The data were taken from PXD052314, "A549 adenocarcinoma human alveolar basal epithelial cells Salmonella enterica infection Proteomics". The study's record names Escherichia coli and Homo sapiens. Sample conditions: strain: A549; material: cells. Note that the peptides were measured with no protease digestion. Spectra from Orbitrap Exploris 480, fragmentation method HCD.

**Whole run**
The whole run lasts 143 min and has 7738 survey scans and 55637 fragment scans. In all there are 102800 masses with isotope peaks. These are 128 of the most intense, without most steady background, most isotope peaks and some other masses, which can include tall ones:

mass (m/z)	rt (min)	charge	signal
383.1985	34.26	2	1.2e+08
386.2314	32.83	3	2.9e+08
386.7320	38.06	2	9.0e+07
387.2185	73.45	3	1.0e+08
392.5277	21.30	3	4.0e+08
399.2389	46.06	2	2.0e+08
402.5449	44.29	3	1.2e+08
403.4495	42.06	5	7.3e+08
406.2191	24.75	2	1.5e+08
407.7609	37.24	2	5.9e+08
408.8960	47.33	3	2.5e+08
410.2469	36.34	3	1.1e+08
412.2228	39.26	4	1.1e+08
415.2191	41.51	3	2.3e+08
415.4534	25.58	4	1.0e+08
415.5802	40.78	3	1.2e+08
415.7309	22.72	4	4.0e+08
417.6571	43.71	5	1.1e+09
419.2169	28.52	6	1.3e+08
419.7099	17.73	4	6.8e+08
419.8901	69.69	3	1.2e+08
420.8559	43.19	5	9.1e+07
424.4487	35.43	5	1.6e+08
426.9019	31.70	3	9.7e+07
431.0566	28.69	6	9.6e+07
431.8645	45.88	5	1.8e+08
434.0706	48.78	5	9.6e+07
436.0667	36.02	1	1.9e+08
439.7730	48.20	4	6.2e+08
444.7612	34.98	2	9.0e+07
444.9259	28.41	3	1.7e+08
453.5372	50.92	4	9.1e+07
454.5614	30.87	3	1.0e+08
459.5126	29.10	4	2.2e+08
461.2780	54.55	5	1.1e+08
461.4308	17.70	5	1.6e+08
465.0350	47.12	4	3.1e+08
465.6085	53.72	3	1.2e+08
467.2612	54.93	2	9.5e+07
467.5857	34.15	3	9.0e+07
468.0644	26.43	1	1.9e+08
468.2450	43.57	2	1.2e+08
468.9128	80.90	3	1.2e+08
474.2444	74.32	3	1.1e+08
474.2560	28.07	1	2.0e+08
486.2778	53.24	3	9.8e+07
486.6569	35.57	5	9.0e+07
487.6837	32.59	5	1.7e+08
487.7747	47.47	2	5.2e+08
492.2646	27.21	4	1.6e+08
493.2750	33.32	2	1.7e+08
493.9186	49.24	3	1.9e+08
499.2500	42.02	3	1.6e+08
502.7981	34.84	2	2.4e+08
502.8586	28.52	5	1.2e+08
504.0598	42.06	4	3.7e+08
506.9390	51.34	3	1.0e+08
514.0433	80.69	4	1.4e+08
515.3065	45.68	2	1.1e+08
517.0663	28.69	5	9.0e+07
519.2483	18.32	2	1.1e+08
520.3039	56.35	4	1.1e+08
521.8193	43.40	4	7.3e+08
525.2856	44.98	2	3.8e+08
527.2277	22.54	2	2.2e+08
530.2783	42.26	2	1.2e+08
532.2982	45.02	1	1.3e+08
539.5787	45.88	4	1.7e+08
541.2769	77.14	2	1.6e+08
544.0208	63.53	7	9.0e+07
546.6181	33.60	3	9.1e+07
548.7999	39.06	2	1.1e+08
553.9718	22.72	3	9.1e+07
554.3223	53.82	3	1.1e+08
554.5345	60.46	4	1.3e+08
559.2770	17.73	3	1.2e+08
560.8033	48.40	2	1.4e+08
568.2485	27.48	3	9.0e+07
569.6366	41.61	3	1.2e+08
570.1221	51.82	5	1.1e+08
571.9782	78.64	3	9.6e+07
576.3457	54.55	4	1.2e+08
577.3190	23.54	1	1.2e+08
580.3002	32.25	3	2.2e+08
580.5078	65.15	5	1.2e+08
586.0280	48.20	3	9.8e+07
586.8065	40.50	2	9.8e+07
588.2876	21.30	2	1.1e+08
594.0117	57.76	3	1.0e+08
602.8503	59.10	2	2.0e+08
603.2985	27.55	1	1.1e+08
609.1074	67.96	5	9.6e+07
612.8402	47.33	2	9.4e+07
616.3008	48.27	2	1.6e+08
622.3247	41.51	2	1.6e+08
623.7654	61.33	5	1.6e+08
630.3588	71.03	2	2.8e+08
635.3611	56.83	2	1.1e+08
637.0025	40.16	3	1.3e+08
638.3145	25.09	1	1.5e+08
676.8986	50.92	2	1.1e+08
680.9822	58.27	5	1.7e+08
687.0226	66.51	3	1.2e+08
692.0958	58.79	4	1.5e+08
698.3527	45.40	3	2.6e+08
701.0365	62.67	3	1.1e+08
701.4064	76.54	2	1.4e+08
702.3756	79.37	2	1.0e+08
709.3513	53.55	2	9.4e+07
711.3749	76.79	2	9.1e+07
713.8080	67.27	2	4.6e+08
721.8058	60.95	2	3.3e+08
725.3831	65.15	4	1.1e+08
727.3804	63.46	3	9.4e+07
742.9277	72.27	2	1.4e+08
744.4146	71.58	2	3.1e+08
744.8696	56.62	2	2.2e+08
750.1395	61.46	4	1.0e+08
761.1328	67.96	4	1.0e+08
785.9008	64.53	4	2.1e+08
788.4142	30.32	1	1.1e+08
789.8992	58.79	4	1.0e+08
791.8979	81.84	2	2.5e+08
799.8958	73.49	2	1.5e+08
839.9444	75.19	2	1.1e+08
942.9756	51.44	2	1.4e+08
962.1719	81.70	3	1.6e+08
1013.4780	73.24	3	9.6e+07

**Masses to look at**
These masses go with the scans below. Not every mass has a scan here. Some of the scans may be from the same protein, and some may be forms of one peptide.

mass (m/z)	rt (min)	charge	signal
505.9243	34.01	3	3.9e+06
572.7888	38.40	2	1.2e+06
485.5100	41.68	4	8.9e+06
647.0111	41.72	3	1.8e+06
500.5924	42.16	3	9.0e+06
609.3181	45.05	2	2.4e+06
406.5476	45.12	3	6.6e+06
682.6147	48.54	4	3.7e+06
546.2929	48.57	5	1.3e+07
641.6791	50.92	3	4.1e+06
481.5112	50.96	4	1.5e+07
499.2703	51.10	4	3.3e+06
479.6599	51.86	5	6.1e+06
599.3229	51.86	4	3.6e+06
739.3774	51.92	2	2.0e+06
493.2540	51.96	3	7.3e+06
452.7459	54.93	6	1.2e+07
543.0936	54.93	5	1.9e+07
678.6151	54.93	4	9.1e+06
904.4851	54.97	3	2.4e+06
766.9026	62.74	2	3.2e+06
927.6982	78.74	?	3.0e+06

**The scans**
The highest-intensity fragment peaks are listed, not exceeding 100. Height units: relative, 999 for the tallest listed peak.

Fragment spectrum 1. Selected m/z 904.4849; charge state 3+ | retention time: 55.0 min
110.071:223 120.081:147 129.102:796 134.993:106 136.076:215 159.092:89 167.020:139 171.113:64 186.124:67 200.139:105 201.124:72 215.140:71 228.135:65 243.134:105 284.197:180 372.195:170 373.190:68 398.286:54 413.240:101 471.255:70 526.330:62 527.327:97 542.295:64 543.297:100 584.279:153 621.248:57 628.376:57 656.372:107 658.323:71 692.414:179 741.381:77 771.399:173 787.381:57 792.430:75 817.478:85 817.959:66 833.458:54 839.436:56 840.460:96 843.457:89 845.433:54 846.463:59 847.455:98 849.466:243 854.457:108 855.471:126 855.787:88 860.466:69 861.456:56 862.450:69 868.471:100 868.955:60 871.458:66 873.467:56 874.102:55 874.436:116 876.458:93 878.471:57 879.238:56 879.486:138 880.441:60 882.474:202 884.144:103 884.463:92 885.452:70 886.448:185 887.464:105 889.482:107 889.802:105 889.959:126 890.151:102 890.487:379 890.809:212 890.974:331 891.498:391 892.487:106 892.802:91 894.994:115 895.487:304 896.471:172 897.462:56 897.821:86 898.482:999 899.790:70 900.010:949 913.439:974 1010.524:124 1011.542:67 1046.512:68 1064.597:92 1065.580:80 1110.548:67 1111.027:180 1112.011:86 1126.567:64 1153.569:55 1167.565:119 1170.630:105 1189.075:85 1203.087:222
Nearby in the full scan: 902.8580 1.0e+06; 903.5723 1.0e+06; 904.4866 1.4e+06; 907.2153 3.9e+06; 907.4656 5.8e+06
Best candidate: TNRPDTLDPALMRPGRLDRKIEF (strong, 90%)
Fragment annotation:
imm. F 120.081
b(3) 372.195
RKI internal 398.286
RKIE internal 527.327
b(5) 584.279
y(5) 692.414
b(13)^2+ 741.381
b(16)-18^2+ 887.464
y(15)-17^2+ 891.498
b(16)^2+ 896.471
precursor-18^3+ 898.482
y(15)^2+ 900.010
b(8) 913.439
b(18)^2+ 1010.524
y(18)^2+ 1064.597
y(20)^2+ 1170.630

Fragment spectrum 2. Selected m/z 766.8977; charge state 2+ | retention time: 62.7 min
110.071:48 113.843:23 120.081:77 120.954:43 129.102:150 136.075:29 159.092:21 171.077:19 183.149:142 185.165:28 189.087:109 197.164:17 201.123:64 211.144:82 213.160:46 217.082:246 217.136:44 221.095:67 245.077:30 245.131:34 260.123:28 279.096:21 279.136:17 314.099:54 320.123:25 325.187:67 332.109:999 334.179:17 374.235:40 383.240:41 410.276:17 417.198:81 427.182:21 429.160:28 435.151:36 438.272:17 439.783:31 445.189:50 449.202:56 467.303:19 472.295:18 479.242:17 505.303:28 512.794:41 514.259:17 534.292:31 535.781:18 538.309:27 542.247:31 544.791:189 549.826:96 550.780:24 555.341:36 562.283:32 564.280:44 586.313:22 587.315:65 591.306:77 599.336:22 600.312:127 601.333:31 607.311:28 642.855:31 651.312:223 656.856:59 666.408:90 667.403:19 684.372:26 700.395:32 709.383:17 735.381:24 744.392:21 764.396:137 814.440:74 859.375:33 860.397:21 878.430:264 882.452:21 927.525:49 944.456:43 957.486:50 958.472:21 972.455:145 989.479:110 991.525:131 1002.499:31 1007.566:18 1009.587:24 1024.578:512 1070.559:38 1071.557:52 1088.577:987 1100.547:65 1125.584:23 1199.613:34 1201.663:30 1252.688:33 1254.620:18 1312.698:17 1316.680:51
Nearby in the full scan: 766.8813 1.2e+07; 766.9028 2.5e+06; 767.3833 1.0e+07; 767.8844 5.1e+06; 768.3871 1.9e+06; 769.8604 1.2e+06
Best candidate: DGFDPRGNIKVLMA (strong, 90%)
Fragment annotation:
imm. F 120.081
y(2) 221.095
b(3) 320.123
y(3) 334.179
b(4) 435.151
y(10)^2+ 549.826
b(10)^2+ 550.780
b(11)-18^2+ 591.306
b(11)^2+ 600.312
b(12)^2+ 656.856
y(13)^2+ 709.383
b(8) 859.375
a(9) 944.456
b(9) 972.455
b(10) 1100.547
b(11) 1199.613
b(12) 1312.698

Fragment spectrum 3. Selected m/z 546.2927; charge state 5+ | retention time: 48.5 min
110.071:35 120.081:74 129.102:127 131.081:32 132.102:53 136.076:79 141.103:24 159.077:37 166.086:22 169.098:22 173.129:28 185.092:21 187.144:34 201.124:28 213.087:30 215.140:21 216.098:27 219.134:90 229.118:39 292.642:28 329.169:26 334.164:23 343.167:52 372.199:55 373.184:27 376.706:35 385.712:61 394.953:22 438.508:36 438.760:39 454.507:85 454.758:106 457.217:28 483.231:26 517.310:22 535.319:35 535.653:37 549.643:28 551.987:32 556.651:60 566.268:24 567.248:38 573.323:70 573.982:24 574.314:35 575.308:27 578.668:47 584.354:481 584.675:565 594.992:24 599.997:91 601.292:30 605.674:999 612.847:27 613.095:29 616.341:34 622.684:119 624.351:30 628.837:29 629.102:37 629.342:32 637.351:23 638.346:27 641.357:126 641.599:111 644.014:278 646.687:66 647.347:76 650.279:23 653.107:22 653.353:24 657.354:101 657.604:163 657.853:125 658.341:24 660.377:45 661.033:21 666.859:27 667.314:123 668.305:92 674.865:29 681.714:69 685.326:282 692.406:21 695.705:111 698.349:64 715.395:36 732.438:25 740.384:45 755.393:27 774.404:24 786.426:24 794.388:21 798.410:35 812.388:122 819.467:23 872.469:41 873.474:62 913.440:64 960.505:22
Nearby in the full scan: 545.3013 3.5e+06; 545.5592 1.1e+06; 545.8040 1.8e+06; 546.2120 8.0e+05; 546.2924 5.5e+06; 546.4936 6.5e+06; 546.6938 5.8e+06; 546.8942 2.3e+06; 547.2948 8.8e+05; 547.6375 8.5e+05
Compared with scan 1, this peptide measures about 15.99 Da heavier. Shared peaks include scan 1's b(3), b(8) and y(5).
Best candidate: TNRPDTLDPALM(ox)RPGRLDRKIEF (strong, 90%)
Fragment annotation:
imm. F 120.081
y(1) 166.086
b(2) 216.098
b(5)^2+ 292.642
b(6)-18^2+ 334.164
b(6)^2+ 343.167
b(3) 372.199
b(8)^2+ 457.217
NRPD internal 483.231
y(13)^3+ 549.643
b(5)-18 566.268
b(5)-17 567.248
y(14)^3+ 573.323
y(15)^3+ 605.674
y(16)^3+ 644.014
b(6)-18 667.314
b(6)-17 668.305
y(17)^3+ 681.714
b(6) 685.326
y(5) 692.406
y(18)^3+ 715.395
b(7) 798.410
b(8) 913.440

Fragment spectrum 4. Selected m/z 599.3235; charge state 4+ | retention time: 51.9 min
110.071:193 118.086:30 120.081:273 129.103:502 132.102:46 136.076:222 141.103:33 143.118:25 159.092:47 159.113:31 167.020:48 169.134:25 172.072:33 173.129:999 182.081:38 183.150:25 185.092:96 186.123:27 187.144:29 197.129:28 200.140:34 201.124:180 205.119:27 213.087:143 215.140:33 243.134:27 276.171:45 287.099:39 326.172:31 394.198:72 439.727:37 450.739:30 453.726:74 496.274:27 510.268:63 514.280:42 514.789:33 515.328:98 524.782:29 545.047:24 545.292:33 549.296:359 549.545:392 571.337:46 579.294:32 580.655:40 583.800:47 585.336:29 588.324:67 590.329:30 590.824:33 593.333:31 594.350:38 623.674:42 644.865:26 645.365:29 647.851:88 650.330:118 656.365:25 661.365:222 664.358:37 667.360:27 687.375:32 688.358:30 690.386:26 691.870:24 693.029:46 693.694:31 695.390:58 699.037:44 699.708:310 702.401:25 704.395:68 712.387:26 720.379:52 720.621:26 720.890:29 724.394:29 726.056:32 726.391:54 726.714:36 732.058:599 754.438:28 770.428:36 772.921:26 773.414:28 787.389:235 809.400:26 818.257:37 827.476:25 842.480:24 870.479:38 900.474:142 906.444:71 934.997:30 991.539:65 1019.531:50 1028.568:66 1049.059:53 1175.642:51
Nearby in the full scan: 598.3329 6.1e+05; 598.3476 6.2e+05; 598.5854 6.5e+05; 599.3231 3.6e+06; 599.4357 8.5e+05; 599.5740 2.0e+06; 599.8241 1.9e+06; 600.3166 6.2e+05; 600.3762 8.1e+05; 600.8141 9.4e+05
Best candidate: SLPDLEGRTHIFKIHARSMSV (very strong, 99%)
Fragment annotation:
imm. H 110.071
y(1) 118.086
imm. F 120.081
a(2) 173.129
PD-28 internal 185.092
b(2) 201.124
y(2) 205.119
PD internal 213.087
LE-28 internal 215.140
LE internal 243.134
FK internal 276.171
LPD internal 326.172
y(7)^2+ 394.198
y(8)^2+ 450.739
y(9)^2+ 514.789
y(19)^4+ 549.296
y(19)^4+ isotope 549.545
y(5) 579.294
y(15)^3+ 580.655
y(10)^2+ 588.324
y(16)^3+ 623.674
y(11)^2+ 644.865
y(11)^2+ isotope 645.365
y(6) 650.330
y(17)^3+ 661.365
y(18)^3+ 699.708
y(12)-18^2+ 704.395
y(19)^3+ 732.058
y(7) 787.389
y(15)^2+ 870.479
y(8) 900.474
y(16)^2+ 934.997
y(17)^2+ 991.539
y(9) 1028.568
y(18)^2+ 1049.059
y(10) 1175.642

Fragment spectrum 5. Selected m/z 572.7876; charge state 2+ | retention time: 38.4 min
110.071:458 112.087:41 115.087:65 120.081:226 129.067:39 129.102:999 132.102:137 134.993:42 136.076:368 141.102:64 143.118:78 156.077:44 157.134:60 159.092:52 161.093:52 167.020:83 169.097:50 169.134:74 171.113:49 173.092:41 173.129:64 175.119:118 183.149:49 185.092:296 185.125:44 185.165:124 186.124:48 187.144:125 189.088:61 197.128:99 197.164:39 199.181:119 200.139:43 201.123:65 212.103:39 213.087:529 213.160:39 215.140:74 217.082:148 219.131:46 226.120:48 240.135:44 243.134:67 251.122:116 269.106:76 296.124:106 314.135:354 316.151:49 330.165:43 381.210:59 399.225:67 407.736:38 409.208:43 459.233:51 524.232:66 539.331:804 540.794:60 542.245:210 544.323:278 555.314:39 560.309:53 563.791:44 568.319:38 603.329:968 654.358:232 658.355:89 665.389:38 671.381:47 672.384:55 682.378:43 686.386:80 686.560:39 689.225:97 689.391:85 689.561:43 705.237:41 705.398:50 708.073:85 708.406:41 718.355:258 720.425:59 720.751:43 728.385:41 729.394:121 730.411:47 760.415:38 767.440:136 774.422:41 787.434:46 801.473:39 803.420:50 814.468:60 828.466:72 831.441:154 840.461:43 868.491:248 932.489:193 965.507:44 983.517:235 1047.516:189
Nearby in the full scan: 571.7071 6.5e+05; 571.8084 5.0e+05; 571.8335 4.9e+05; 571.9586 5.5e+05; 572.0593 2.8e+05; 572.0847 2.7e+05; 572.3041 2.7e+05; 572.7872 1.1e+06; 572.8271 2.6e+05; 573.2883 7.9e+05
Best candidate: PDTLDPALM(ox)R (very strong, 99%)
Fragment annotation:
imm. R-17 112.087
y(1) 175.119
a(2) 185.092
b(2) 213.087
b(3)-18 296.124
b(3) 314.135
DTL internal 330.165
b(4)-18 409.208
b(5)-18 524.232
y(5)-64 539.331
b(5) 542.245
y(5) 603.329
y(6)-64 654.358
y(6) 718.355
y(7)-64 767.440
y(7) 831.441
y(8)-64 868.491
y(8) 932.489
y(9)-64 983.517
y(9) 1047.516

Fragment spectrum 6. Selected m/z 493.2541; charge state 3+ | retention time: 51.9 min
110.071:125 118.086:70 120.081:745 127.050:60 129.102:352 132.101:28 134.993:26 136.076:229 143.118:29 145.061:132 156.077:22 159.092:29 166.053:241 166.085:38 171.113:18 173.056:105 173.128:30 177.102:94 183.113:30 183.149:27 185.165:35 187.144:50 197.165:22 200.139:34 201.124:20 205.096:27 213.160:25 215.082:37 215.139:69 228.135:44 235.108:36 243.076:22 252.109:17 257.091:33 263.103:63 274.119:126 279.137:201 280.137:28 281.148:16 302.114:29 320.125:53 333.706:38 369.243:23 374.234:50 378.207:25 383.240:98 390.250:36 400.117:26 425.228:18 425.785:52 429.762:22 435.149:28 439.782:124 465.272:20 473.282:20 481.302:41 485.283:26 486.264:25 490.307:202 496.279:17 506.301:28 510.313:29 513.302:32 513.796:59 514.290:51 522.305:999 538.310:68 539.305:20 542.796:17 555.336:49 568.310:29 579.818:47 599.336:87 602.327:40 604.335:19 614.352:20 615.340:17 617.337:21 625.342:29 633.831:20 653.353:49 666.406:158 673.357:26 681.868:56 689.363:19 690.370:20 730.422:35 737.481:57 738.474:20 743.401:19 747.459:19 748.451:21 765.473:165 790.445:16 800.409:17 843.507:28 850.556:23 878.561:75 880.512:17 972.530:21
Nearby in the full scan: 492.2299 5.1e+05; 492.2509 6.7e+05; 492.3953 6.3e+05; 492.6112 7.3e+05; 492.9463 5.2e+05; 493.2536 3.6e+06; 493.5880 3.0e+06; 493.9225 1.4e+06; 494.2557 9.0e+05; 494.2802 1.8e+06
Relative to scan 2, the neutral mass is about 55.04 Da lighter. Recurring here: that scan's b(3) and b(4). Shifted by that mass, divided by the ion's charge: scan 2's y(2) to 166.053 (y(1) here), y(3) to 279.137 (y(2) here), y(10)^2+ to 522.305 (y(9)^2+ here), y(13)^2+ to 681.868 (y(12)^2+ here).
Best candidate: DGFDPRGNIKVLM(ox) (very strong, 99%)
Fragment annotation:
imm. F 120.081
a(2) 145.061
y(1) 166.053
b(2) 173.056
GF-28 internal 177.102
VL-28 internal 185.165
NI-28 internal 200.139
GF internal 205.096
VL internal 213.160
y(2)-64 215.139
NI internal 228.135
FD-28 internal 235.108
FD internal 263.103
y(2) 279.137
b(3)-18 302.114
b(3) 320.125
y(3) 378.207
PRGN internal 425.228
b(4) 435.149
y(9)-64^2+ 490.307
y(4) 506.301
y(9)-17^2+ 513.796
y(9)^2+ 522.305
PRGNI internal 538.310
y(10)^2+ 579.818
y(11)^2+ 653.353
PRGNIK internal 666.406
y(12)-17^2+ 673.357
y(12)^2+ 681.868
y(7) 790.445

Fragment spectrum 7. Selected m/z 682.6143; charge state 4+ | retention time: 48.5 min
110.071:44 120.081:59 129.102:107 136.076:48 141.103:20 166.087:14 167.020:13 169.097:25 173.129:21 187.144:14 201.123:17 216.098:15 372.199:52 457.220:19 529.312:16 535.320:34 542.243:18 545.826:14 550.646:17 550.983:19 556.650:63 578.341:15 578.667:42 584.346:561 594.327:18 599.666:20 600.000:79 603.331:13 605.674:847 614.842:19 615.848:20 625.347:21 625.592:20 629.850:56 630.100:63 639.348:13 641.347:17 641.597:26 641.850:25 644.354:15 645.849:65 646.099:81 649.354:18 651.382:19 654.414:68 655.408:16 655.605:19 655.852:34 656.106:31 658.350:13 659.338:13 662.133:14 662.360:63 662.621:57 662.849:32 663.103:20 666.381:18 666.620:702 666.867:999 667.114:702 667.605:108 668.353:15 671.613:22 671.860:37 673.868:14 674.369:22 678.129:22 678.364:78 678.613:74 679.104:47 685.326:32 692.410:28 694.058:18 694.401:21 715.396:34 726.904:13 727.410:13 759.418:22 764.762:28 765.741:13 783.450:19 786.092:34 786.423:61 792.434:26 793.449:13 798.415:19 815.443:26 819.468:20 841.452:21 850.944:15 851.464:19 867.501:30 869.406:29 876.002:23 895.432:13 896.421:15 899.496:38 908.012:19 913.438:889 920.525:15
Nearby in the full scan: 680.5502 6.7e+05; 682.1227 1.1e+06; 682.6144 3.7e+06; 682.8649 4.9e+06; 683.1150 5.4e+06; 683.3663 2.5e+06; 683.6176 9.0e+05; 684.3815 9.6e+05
Same neutral mass as scan 3, in a different charge state and at about the same time. Recurring here: scan 3's b(6), b(7), b(8), b(8)^2+, y(1), y(5), y(15)^3+ and y(18)^3+.
Best candidate: TNRPDTLDPALM(ox)RPGRLDRKIEF (strong, 90%)
Fragment annotation:
imm. F 120.081
y(1) 166.087
b(2) 216.098
b(3) 372.199
b(8)^2+ 457.220
PDTLD internal 542.243
y(15)^3+ 605.674
y(10)^2+ 615.848
precursor-64^4+ 666.620
precursor-64^4+ isotope 666.867
precursor-64^4+ 2nd isotope 667.114
precursor-17^4+ 678.364
precursor-17^4+ isotope 678.613
b(6) 685.326
y(5) 692.410
y(18)^3+ 715.396
y(20)^3+ 786.092
y(20)^3+ isotope 786.423
b(7) 798.415
y(13)-17^2+ 815.443
b(8)-18 895.432
b(8)-17 896.421
y(15)-17^2+ 899.496
y(15)^2+ 908.012
b(8) 913.438
y(7) 920.525

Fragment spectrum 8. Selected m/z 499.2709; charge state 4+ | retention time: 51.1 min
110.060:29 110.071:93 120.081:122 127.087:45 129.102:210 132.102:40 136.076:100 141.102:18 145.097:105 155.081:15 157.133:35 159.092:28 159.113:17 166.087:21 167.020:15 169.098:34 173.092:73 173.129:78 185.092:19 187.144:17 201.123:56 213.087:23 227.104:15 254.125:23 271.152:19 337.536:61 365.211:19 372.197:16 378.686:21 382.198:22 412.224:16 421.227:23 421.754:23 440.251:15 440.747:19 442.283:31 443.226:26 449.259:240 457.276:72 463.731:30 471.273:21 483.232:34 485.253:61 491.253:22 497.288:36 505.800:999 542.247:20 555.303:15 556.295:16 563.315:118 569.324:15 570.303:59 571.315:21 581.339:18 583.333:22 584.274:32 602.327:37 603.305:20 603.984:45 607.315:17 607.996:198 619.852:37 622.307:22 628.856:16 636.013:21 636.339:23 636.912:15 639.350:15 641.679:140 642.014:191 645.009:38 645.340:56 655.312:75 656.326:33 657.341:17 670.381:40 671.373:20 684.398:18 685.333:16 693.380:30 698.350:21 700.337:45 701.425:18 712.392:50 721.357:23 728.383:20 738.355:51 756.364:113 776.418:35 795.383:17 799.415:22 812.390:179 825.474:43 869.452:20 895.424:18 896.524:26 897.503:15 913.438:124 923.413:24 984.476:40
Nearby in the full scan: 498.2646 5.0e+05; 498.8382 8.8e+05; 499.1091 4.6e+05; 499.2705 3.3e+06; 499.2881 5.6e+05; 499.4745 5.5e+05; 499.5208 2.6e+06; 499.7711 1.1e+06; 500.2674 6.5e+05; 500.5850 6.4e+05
Best candidate: ATNRPDTLDPALMRPGRL (very strong, 99%)
Fragment annotation:
y(1) 132.102
PA-28 internal 141.102
a(2) 145.097
b(2)-18 155.081
PA internal 169.098
b(2) 173.092
PD-28 internal 185.092
PD internal 213.087
NR internal 271.152
y(9)^3+ 337.536
y(6)^2+ 365.211
TNR internal 372.197
b(7)^2+ 378.686
y(7)^2+ 421.754
y(8)^2+ 457.276
NRPD internal 483.232
y(9)-17^2+ 497.288
y(9)^2+ 505.800
PDTLD internal 542.247
y(10)^2+ 563.315
PALMR internal 569.324
y(16)^3+ 607.996
y(11)^2+ 619.852
y(17)^3+ 641.679
y(17)^3+ isotope 642.014
b(6) 655.312
y(12)^2+ 670.381
y(6)-17 712.392
b(7)-18 738.355
b(7) 756.364
y(14)^2+ 776.418
y(7)-17 825.474
b(8) 869.452
b(9) 984.476

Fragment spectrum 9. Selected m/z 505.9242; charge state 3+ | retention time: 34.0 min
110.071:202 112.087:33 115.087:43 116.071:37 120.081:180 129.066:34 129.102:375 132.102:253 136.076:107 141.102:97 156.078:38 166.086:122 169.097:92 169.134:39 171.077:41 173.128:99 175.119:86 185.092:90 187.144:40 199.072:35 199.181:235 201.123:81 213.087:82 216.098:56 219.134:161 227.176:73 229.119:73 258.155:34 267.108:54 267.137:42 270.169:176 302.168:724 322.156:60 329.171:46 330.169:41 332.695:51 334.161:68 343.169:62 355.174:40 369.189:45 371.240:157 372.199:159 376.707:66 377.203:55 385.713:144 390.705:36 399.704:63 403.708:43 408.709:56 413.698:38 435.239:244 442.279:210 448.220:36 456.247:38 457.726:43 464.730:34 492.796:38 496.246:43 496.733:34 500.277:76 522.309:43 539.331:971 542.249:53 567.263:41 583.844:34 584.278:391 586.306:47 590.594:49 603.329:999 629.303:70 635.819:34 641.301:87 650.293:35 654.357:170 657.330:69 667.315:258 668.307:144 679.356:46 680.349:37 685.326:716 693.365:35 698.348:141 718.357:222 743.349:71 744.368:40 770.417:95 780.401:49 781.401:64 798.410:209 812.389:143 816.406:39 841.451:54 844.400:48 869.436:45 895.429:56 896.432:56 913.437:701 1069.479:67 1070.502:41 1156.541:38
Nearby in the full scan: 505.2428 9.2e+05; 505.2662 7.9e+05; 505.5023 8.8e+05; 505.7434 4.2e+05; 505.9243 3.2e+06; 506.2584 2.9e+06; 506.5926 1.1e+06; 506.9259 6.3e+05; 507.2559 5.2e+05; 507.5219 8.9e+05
Against scan 5, the neutral mass is about 371.19 Da heavier. Recurring here: that scan's y(1), y(5) and y(6). Moved by the same mass: scan 5's b(2) to 584.278 (b(5) here), b(3) to 685.326 (b(6) here), b(5) to 913.437 (b(8) here).
Best candidate: TNRPDTLDPALM(ox)R (very strong, 99%)
Fragment annotation:
imm. R-17 112.087
PA-28 internal 141.102
PA internal 169.097
y(1) 175.119
PD-28 internal 185.092
b(2)-17 199.072
LD-28 internal 201.123
PD internal 213.087
b(2) 216.098
LD internal 229.119
y(2)-64 258.155
y(5)-64^2+ 270.169
y(5)^2+ 302.168
y(2) 322.156
DTL internal 330.169
b(6)-18^2+ 334.161
b(6)^2+ 343.169
b(3)-17 355.174
RPD internal 369.189
y(3)-64 371.240
b(3) 372.199
b(7)-18^2+ 390.705
y(3) 435.239
y(4)-64 442.279
b(8)-18^2+ 448.220
y(5)-64 539.331
PDTLD internal 542.249
b(5) 584.278
y(5)-17 586.306
y(5) 603.329
y(6)-64 654.357
a(6) 657.330
b(6)-18 667.315
b(6) 685.326
y(6) 718.357
a(7) 770.417
b(7)-18 780.401
b(7) 798.410
b(8)-18 895.429
b(8)-18 isotope 896.432
b(8) 913.437

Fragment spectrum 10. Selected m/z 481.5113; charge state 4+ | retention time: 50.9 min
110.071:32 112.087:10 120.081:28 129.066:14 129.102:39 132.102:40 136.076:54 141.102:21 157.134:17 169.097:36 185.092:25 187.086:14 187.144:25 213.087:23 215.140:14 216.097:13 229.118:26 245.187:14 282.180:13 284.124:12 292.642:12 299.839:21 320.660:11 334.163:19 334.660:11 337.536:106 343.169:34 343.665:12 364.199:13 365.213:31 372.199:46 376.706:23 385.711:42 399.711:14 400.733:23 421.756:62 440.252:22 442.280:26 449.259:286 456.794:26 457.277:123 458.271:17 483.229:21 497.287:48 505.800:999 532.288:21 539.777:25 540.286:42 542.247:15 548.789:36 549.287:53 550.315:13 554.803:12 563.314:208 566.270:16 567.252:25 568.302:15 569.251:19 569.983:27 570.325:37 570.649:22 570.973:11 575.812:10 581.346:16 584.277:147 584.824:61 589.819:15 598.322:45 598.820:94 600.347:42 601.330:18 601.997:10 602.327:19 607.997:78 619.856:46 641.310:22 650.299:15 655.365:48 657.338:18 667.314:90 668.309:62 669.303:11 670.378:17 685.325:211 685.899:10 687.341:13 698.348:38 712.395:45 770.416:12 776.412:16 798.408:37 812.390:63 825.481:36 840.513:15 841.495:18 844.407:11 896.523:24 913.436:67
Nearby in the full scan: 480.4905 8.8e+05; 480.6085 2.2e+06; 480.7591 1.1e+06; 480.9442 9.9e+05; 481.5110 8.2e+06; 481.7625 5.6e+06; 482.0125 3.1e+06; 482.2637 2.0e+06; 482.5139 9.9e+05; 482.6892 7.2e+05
Relative to scan 8, the neutral mass is about 71.04 Da lighter. Recurring here: scan 8's y(8)^2+, y(9)^2+, y(9)^3+, y(10)^2+, y(11)^2+, y(12)^2+, y(14)^2+ and y(16)^3+. Moved by the same mass, divided by the ion's charge: that scan's b(6) to 584.277 (b(5) here), b(7) to 685.325 (b(6) here), b(7)^2+ to 343.169 (b(6)^2+ here), b(8) to 798.408 (b(7) here), b(9) to 913.436 (b(8) here).
Best candidate: TNRPDTLDPALMRPGRL (very strong, 99%)
Fragment annotation:
imm. R-17 112.087
y(1) 132.102
PA-28 internal 141.102
PA internal 169.097
PD-28 internal 185.092
TL-28 internal 187.144
PD internal 213.087
TL internal 215.140
b(2) 216.097
LD internal 229.118
PAL internal 282.180
DPA internal 284.124
b(5)^2+ 292.642
b(6)-18^2+ 334.163
y(9)^3+ 337.536
b(6)^2+ 343.169
y(6)^2+ 365.213
b(3) 372.199
b(7)^2+ 399.711
y(7)^2+ 421.756
y(4) 442.280
y(8)^2+ 457.277
NRPD internal 483.229
y(9)-17^2+ 497.287
y(9)^2+ 505.800
PDTLD internal 542.247
y(10)-17^2+ 554.803
y(10)^2+ 563.314
b(5)-18 566.270
b(5)-17 567.252
y(15)^3+ 569.983
y(5)-17 581.346
b(5) 584.277
y(16)^3+ 607.997
y(11)^2+ 619.856
b(6)-18 667.314
b(6)-17 668.309
y(12)^2+ 670.378
b(6) 685.325
y(6)-17 712.395
a(7) 770.416
y(14)^2+ 776.412
b(7) 798.408
y(7)-17 825.481
y(8)-17 896.523
b(8) 913.436

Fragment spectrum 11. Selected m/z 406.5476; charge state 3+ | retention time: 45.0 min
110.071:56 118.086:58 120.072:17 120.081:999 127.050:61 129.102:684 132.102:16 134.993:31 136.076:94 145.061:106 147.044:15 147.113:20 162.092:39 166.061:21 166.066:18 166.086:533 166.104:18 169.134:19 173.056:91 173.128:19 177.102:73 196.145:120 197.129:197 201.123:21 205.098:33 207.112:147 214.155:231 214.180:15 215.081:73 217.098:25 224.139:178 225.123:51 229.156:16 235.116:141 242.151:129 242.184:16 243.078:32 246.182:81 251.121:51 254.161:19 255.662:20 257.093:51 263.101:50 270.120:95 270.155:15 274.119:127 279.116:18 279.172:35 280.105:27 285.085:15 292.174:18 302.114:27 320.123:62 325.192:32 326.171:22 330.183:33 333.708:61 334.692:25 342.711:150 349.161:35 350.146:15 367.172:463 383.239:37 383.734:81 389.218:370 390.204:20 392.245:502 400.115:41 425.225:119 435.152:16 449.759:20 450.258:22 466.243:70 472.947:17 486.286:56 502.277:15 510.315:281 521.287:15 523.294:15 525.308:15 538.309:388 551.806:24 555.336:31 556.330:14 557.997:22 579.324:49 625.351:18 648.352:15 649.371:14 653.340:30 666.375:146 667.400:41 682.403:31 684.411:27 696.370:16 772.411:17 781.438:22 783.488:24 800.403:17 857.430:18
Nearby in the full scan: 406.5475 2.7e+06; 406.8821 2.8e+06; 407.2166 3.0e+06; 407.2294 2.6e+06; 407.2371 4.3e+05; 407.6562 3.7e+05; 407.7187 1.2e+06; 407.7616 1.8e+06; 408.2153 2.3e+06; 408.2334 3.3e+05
Against scan 2, this peptide measures about 315.16 Da lighter. The peaks in common include scan 2's b(3) and b(4). Shifted by that mass, divided by the ion's charge: scan 2's y(10)^2+ to 392.245 (y(7)^2+ here), y(13)^2+ to 551.806 (y(10)^2+ here).
Best candidate: DGFDPRGNIKV (very strong, 99%)
Fragment annotation:
y(1) 118.086
imm. F 120.081
a(2) 145.061
b(2) 173.056
y(2)-17 229.156
y(2) 246.182
b(3)-18 302.114
b(3) 320.123
y(7)-17^2+ 383.734
y(7)^2+ 392.245
PRGN internal 425.225
b(4) 435.152
y(8)^2+ 449.759
y(8)^2+ isotope 450.258
y(9)^2+ 523.294
PRGNI internal 538.309
y(10)^2+ 551.806
y(7) 783.488

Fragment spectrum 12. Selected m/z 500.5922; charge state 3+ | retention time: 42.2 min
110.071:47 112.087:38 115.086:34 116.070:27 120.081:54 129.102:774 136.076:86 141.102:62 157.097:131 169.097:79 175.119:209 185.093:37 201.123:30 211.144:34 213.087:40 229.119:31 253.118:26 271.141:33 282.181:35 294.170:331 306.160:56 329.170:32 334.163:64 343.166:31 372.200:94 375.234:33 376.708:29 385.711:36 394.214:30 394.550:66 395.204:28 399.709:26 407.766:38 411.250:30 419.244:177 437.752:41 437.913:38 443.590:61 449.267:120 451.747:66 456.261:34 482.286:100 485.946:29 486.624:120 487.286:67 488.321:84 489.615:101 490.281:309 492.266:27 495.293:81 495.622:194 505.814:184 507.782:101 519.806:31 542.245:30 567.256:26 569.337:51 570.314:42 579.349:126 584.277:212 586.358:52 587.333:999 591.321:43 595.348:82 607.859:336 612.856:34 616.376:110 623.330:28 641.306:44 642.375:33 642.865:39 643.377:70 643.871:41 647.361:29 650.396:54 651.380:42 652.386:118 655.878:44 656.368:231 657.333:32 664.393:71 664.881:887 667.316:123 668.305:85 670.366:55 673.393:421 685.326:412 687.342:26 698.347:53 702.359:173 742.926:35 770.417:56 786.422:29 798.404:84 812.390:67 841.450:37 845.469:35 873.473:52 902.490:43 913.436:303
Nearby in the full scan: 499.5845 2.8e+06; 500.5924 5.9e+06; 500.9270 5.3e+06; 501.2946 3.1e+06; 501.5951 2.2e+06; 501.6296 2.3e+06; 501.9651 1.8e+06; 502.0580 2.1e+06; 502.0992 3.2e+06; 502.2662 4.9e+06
Against scan 9, the neutral mass is about 16.00 Da lighter. The peaks in common include that scan's b(3), b(5), b(6), b(6)^2+, b(7), b(8) and y(1). Moved by the same mass, divided by the ion's charge: scan 9's y(2) to 306.160, y(3) to 419.244, y(5) to 587.333, y(5)^2+ to 294.170, y(6) to 702.359.
Best candidate: TNRPDTLDPALMR (very strong, 99%)
Fragment annotation:
imm. R-17 112.087
y(1) 175.119
PAL internal 282.181
y(5)^2+ 294.170
y(2) 306.160
b(6)-18^2+ 334.163
b(6)^2+ 343.166
b(3) 372.200
b(7)^2+ 399.709
y(3) 419.244
y(4) 490.281
PDTLD internal 542.245
b(5)-17 567.256
y(5)-17 570.314
b(5) 584.277
y(5) 587.333
a(6) 657.333
b(6)-18 667.316
b(6)-17 668.305
b(6) 685.326
y(6) 702.359
a(7) 770.417
b(7) 798.404
b(8) 913.436

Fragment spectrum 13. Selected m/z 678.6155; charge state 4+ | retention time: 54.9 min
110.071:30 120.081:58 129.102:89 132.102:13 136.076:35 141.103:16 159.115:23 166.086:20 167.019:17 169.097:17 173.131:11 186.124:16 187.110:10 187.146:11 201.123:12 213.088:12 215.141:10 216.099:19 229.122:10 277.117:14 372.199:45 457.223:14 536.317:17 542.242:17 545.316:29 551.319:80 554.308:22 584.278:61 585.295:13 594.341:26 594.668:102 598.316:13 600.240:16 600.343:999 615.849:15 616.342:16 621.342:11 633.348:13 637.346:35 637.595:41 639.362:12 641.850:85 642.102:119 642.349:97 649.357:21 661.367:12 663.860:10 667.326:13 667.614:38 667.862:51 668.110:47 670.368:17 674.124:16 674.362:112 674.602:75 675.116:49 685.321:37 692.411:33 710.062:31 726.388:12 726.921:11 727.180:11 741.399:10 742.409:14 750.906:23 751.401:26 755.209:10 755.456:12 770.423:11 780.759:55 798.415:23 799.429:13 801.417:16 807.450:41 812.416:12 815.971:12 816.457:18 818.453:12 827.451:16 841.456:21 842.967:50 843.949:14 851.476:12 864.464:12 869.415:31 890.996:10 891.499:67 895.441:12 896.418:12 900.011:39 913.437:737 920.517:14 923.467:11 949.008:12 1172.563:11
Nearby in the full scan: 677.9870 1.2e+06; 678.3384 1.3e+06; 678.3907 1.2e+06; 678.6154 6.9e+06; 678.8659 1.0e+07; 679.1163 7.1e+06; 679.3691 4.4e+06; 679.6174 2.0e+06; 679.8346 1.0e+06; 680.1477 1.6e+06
Same neutral mass as scan 1, at another charge and at about the same time. Shared peaks include that scan's b(3), b(5), b(8), y(5) and y(15)^2+.
Best candidate: TNRPDTLDPALMRPGRLDRKIEF (very strong, 99%)
Fragment annotation:
imm. F 120.081
PA-28 internal 141.103
y(1) 166.086
PA internal 169.097
TL-28 internal 187.146
PD internal 213.088
TL internal 215.141
b(2) 216.099
y(2)-18 277.117
b(3) 372.199
b(8)^2+ 457.223
y(4) 536.317
b(5) 584.278
y(15)^3+ 600.343
y(10)^2+ 615.849
b(6)-18 667.326
precursor-18^4+ 674.124
precursor-17^4+ 674.362
b(6) 685.321
y(5) 692.411
y(18)^3+ 710.062
y(12)-17^2+ 750.906
y(12)-17^2+ isotope 751.401
y(20)^3+ 780.759
b(7) 798.415
y(13)^2+ 815.971
y(14)-17^2+ 842.967
y(14)^2+ 851.476
y(15)-18^2+ 890.996
y(15)-17^2+ 891.499
b(8)-18 895.441
b(8)-17 896.418
y(15)^2+ 900.011
b(8) 913.437
y(7) 920.517
y(16)-17^2+ 949.008

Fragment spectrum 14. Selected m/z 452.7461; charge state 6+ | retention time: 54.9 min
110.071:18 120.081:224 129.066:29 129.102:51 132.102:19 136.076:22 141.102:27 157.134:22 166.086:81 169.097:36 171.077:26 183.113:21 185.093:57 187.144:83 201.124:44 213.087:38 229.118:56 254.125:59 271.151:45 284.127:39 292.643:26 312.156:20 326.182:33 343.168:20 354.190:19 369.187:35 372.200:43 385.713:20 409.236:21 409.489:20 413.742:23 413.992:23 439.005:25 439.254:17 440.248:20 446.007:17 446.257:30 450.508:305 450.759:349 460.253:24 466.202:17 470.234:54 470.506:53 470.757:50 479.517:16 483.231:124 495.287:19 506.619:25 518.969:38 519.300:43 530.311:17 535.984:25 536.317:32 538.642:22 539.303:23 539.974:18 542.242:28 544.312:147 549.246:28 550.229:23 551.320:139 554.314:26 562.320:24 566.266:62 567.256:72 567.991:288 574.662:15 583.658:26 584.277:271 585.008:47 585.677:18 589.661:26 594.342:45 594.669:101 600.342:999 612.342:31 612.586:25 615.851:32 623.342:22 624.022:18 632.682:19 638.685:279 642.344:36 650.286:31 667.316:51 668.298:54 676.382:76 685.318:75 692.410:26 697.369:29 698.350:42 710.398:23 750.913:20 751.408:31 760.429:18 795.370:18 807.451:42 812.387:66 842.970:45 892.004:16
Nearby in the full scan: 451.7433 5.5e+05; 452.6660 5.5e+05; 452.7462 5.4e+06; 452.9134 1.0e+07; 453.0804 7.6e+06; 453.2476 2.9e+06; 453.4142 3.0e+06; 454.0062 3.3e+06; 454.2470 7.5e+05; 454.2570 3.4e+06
The same neutral mass as scan 13, in a different charge state and at about the same time. The peaks in common include scan 13's b(3), b(5), y(1), y(5), y(10)^2+ and y(15)^3+.
Best candidate: TNRPDTLDPALMRPGRLDRKIEF (very strong, 99%)
Fragment annotation:
imm. F 120.081
PA-28 internal 141.102
y(1) 166.086
PA internal 169.097
PD-28 internal 185.093
LD-28 internal 201.124
PD internal 213.087
LD internal 229.118
NR internal 271.151
b(5)-17^2+ 284.127
b(5)^2+ 292.643
b(6)^2+ 343.168
b(3)-18 354.190
RPD internal 369.187
b(3) 372.200
RPDT internal 470.234
NRPD internal 483.231
y(12)^3+ 506.619
y(13)^3+ 544.312
b(5)-18 566.266
b(5)-17 567.256
y(14)^3+ 567.991
b(5) 584.277
y(15)^3+ 600.342
y(10)^2+ 615.851
y(16)^3+ 638.685
b(6)-18 667.316
b(6)-17 668.298
y(17)^3+ 676.382
y(5) 692.410
y(12)-17^2+ 750.913
y(12)-17^2+ isotope 751.408
y(14)-17^2+ 842.970

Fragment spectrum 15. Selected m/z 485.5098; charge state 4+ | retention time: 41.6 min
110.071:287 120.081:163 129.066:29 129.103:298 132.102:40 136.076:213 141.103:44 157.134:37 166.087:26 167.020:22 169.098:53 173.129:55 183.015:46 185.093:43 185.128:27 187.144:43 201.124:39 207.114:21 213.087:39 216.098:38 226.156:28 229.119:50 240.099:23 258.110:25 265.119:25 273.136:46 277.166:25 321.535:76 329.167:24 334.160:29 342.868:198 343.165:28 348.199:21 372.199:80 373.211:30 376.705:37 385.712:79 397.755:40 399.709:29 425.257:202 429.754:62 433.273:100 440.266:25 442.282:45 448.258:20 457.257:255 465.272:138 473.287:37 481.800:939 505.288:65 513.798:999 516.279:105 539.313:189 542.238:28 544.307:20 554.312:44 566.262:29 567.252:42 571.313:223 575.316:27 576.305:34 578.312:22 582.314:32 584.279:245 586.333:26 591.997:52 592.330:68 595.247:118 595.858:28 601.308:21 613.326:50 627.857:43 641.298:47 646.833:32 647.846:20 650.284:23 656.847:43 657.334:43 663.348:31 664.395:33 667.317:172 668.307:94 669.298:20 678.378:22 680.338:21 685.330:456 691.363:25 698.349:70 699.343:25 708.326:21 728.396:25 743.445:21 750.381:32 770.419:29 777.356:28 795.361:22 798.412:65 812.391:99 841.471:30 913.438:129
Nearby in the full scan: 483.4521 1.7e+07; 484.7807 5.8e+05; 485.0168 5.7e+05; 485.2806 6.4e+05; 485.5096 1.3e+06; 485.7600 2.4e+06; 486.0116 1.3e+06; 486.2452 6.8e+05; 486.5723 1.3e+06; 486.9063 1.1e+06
Compared with scan 10, this peptide measures about 15.99 Da heavier. The peaks in common include that scan's b(5), b(6), b(6)^2+, b(7), b(7)^2+, b(8), y(1) and y(4). Moved by the same mass, divided by the ion's charge: that scan's y(6)^2+ to 373.211, y(7)^2+ to 429.754, y(8)^2+ to 465.272, y(9)^2+ to 513.798, y(9)^3+ to 342.868.
Best candidate: TNRPDTLDPALM(ox)RPGRL (very strong, 99%)
Fragment annotation:
y(1) 132.102
PA-28 internal 141.103
AL-28 internal 157.134
PA internal 169.098
PD-28 internal 185.093
AL internal 185.128
LD-28 internal 201.124
PD internal 213.087
b(2) 216.098
LD internal 229.119
b(6)-18^2+ 334.160
y(9)^3+ 342.868
b(6)^2+ 343.165
b(3) 372.199
y(6)^2+ 373.211
y(7)-64^2+ 397.755
b(7)^2+ 399.709
y(7)^2+ 429.754
y(8)-64^2+ 433.273
y(4) 442.282
y(8)^2+ 465.272
y(9)-64^2+ 481.800
y(9)-17^2+ 505.288
y(9)^2+ 513.798
y(10)-64^2+ 539.313
b(5)-17 567.252
y(10)^2+ 571.313
y(15)^3+ 575.316
b(5) 584.279
y(11)-64^2+ 595.858
y(16)^3+ 613.326
y(11)^2+ 627.857
a(6) 657.334
b(6)-18 667.317
b(6)-17 668.307
y(12)^2+ 678.378
b(6) 685.330
a(7) 770.419
b(7) 798.412
y(7)-17 841.471
b(8) 913.438

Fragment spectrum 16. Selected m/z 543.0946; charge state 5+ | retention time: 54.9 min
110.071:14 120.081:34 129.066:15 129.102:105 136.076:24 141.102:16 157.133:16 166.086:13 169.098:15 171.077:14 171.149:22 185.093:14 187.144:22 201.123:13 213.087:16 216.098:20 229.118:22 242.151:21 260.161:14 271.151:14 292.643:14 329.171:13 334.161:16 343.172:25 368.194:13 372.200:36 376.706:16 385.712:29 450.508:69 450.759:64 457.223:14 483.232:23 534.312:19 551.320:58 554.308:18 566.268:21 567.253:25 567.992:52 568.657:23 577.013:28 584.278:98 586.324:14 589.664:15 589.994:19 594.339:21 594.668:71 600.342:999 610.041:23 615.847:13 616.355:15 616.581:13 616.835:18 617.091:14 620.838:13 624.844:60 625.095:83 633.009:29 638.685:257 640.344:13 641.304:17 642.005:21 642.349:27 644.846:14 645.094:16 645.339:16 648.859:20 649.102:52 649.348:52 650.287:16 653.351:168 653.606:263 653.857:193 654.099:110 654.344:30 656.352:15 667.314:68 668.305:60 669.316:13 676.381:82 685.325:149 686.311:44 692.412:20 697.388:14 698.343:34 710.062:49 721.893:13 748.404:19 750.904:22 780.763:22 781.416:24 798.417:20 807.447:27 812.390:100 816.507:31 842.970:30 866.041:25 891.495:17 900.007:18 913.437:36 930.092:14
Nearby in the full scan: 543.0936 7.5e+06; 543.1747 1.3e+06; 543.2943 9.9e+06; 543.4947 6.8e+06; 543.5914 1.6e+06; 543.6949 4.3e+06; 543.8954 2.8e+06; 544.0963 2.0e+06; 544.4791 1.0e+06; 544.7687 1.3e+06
Same neutral mass as scan 14, at another charge and at about the same time. The peaks in common include that scan's b(5)^2+, y(1), y(5), y(10)^2+, y(14)^3+, y(15)^3+, y(16)^3+ and y(17)^3+.
Best candidate: TNRPDTLDPALMRPGRLDRKIEF (very strong, 99%)
Fragment annotation:
imm. F 120.081
PA-28 internal 141.102
y(1) 166.086
PA internal 169.098
PD-28 internal 185.093
LD-28 internal 201.123
PD internal 213.087
b(2) 216.098
LD internal 229.118
NR internal 271.151
b(5)^2+ 292.643
b(6)-18^2+ 334.161
b(3) 372.200
b(8)^2+ 457.223
NRPD internal 483.232
b(5)-18 566.268
b(5)-17 567.253
y(14)^3+ 567.992
b(5) 584.278
y(15)^3+ 600.342
y(10)^2+ 615.847
y(16)^3+ 638.685
b(6)-18 667.314
b(6)-17 668.305
y(17)^3+ 676.381
b(6) 685.325
y(5) 692.412
y(18)^3+ 710.062
y(19)^3+ 748.404
y(12)-17^2+ 750.904
y(20)^3+ 780.763
b(7) 798.417
y(14)-17^2+ 842.970
y(15)-17^2+ 891.495
y(15)^2+ 900.007
b(8) 913.437

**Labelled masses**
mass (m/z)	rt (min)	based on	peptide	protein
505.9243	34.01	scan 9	TNRPDTLDPALM(ox)R	PSMC2
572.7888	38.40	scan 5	PDTLDPALM(ox)R	PSMC2
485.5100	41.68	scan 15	TNRPDTLDPALM(ox)RPGRL	PSMC2
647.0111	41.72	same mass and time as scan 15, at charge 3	TNRPDTLDPALM(ox)RPGRL	PSMC2
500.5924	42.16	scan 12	TNRPDTLDPALMR	PSMC2
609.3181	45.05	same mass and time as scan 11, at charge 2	DGFDPRGNIKV	PSMC2
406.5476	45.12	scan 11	DGFDPRGNIKV	PSMC2
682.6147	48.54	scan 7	TNRPDTLDPALM(ox)RPGRLDRKIEF	PSMC2
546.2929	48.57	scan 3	TNRPDTLDPALM(ox)RPGRLDRKIEF	PSMC2
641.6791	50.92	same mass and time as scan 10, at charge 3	TNRPDTLDPALMRPGRL	PSMC2
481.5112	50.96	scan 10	TNRPDTLDPALMRPGRL	PSMC2
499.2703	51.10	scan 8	ATNRPDTLDPALMRPGRL	PSMC2
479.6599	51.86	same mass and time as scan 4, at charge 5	SLPDLEGRTHIFKIHARSMSV	PSMC2
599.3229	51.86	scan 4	SLPDLEGRTHIFKIHARSMSV	PSMC2
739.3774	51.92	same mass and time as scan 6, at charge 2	DGFDPRGNIKVLM(ox)	PSMC2
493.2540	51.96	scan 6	DGFDPRGNIKVLM(ox)	PSMC2
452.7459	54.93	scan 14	TNRPDTLDPALMRPGRLDRKIEF	PSMC2
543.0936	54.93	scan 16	TNRPDTLDPALMRPGRLDRKIEF	PSMC2
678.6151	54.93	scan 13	TNRPDTLDPALMRPGRLDRKIEF	PSMC2
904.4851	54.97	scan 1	TNRPDTLDPALMRPGRLDRKIEF	PSMC2
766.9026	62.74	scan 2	DGFDPRGNIKVLMA	PSMC2
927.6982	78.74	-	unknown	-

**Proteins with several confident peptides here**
- Scans 1, 2, 3, 4, 5, 6, 7, 8, 9, 10, 11, 12, 13, 14, 15 and 16: 9 peptides of 26S proteasome regulatory subunit 7 (PSMC2, P35998). These scans cover residues 307-364 of its 433 residues.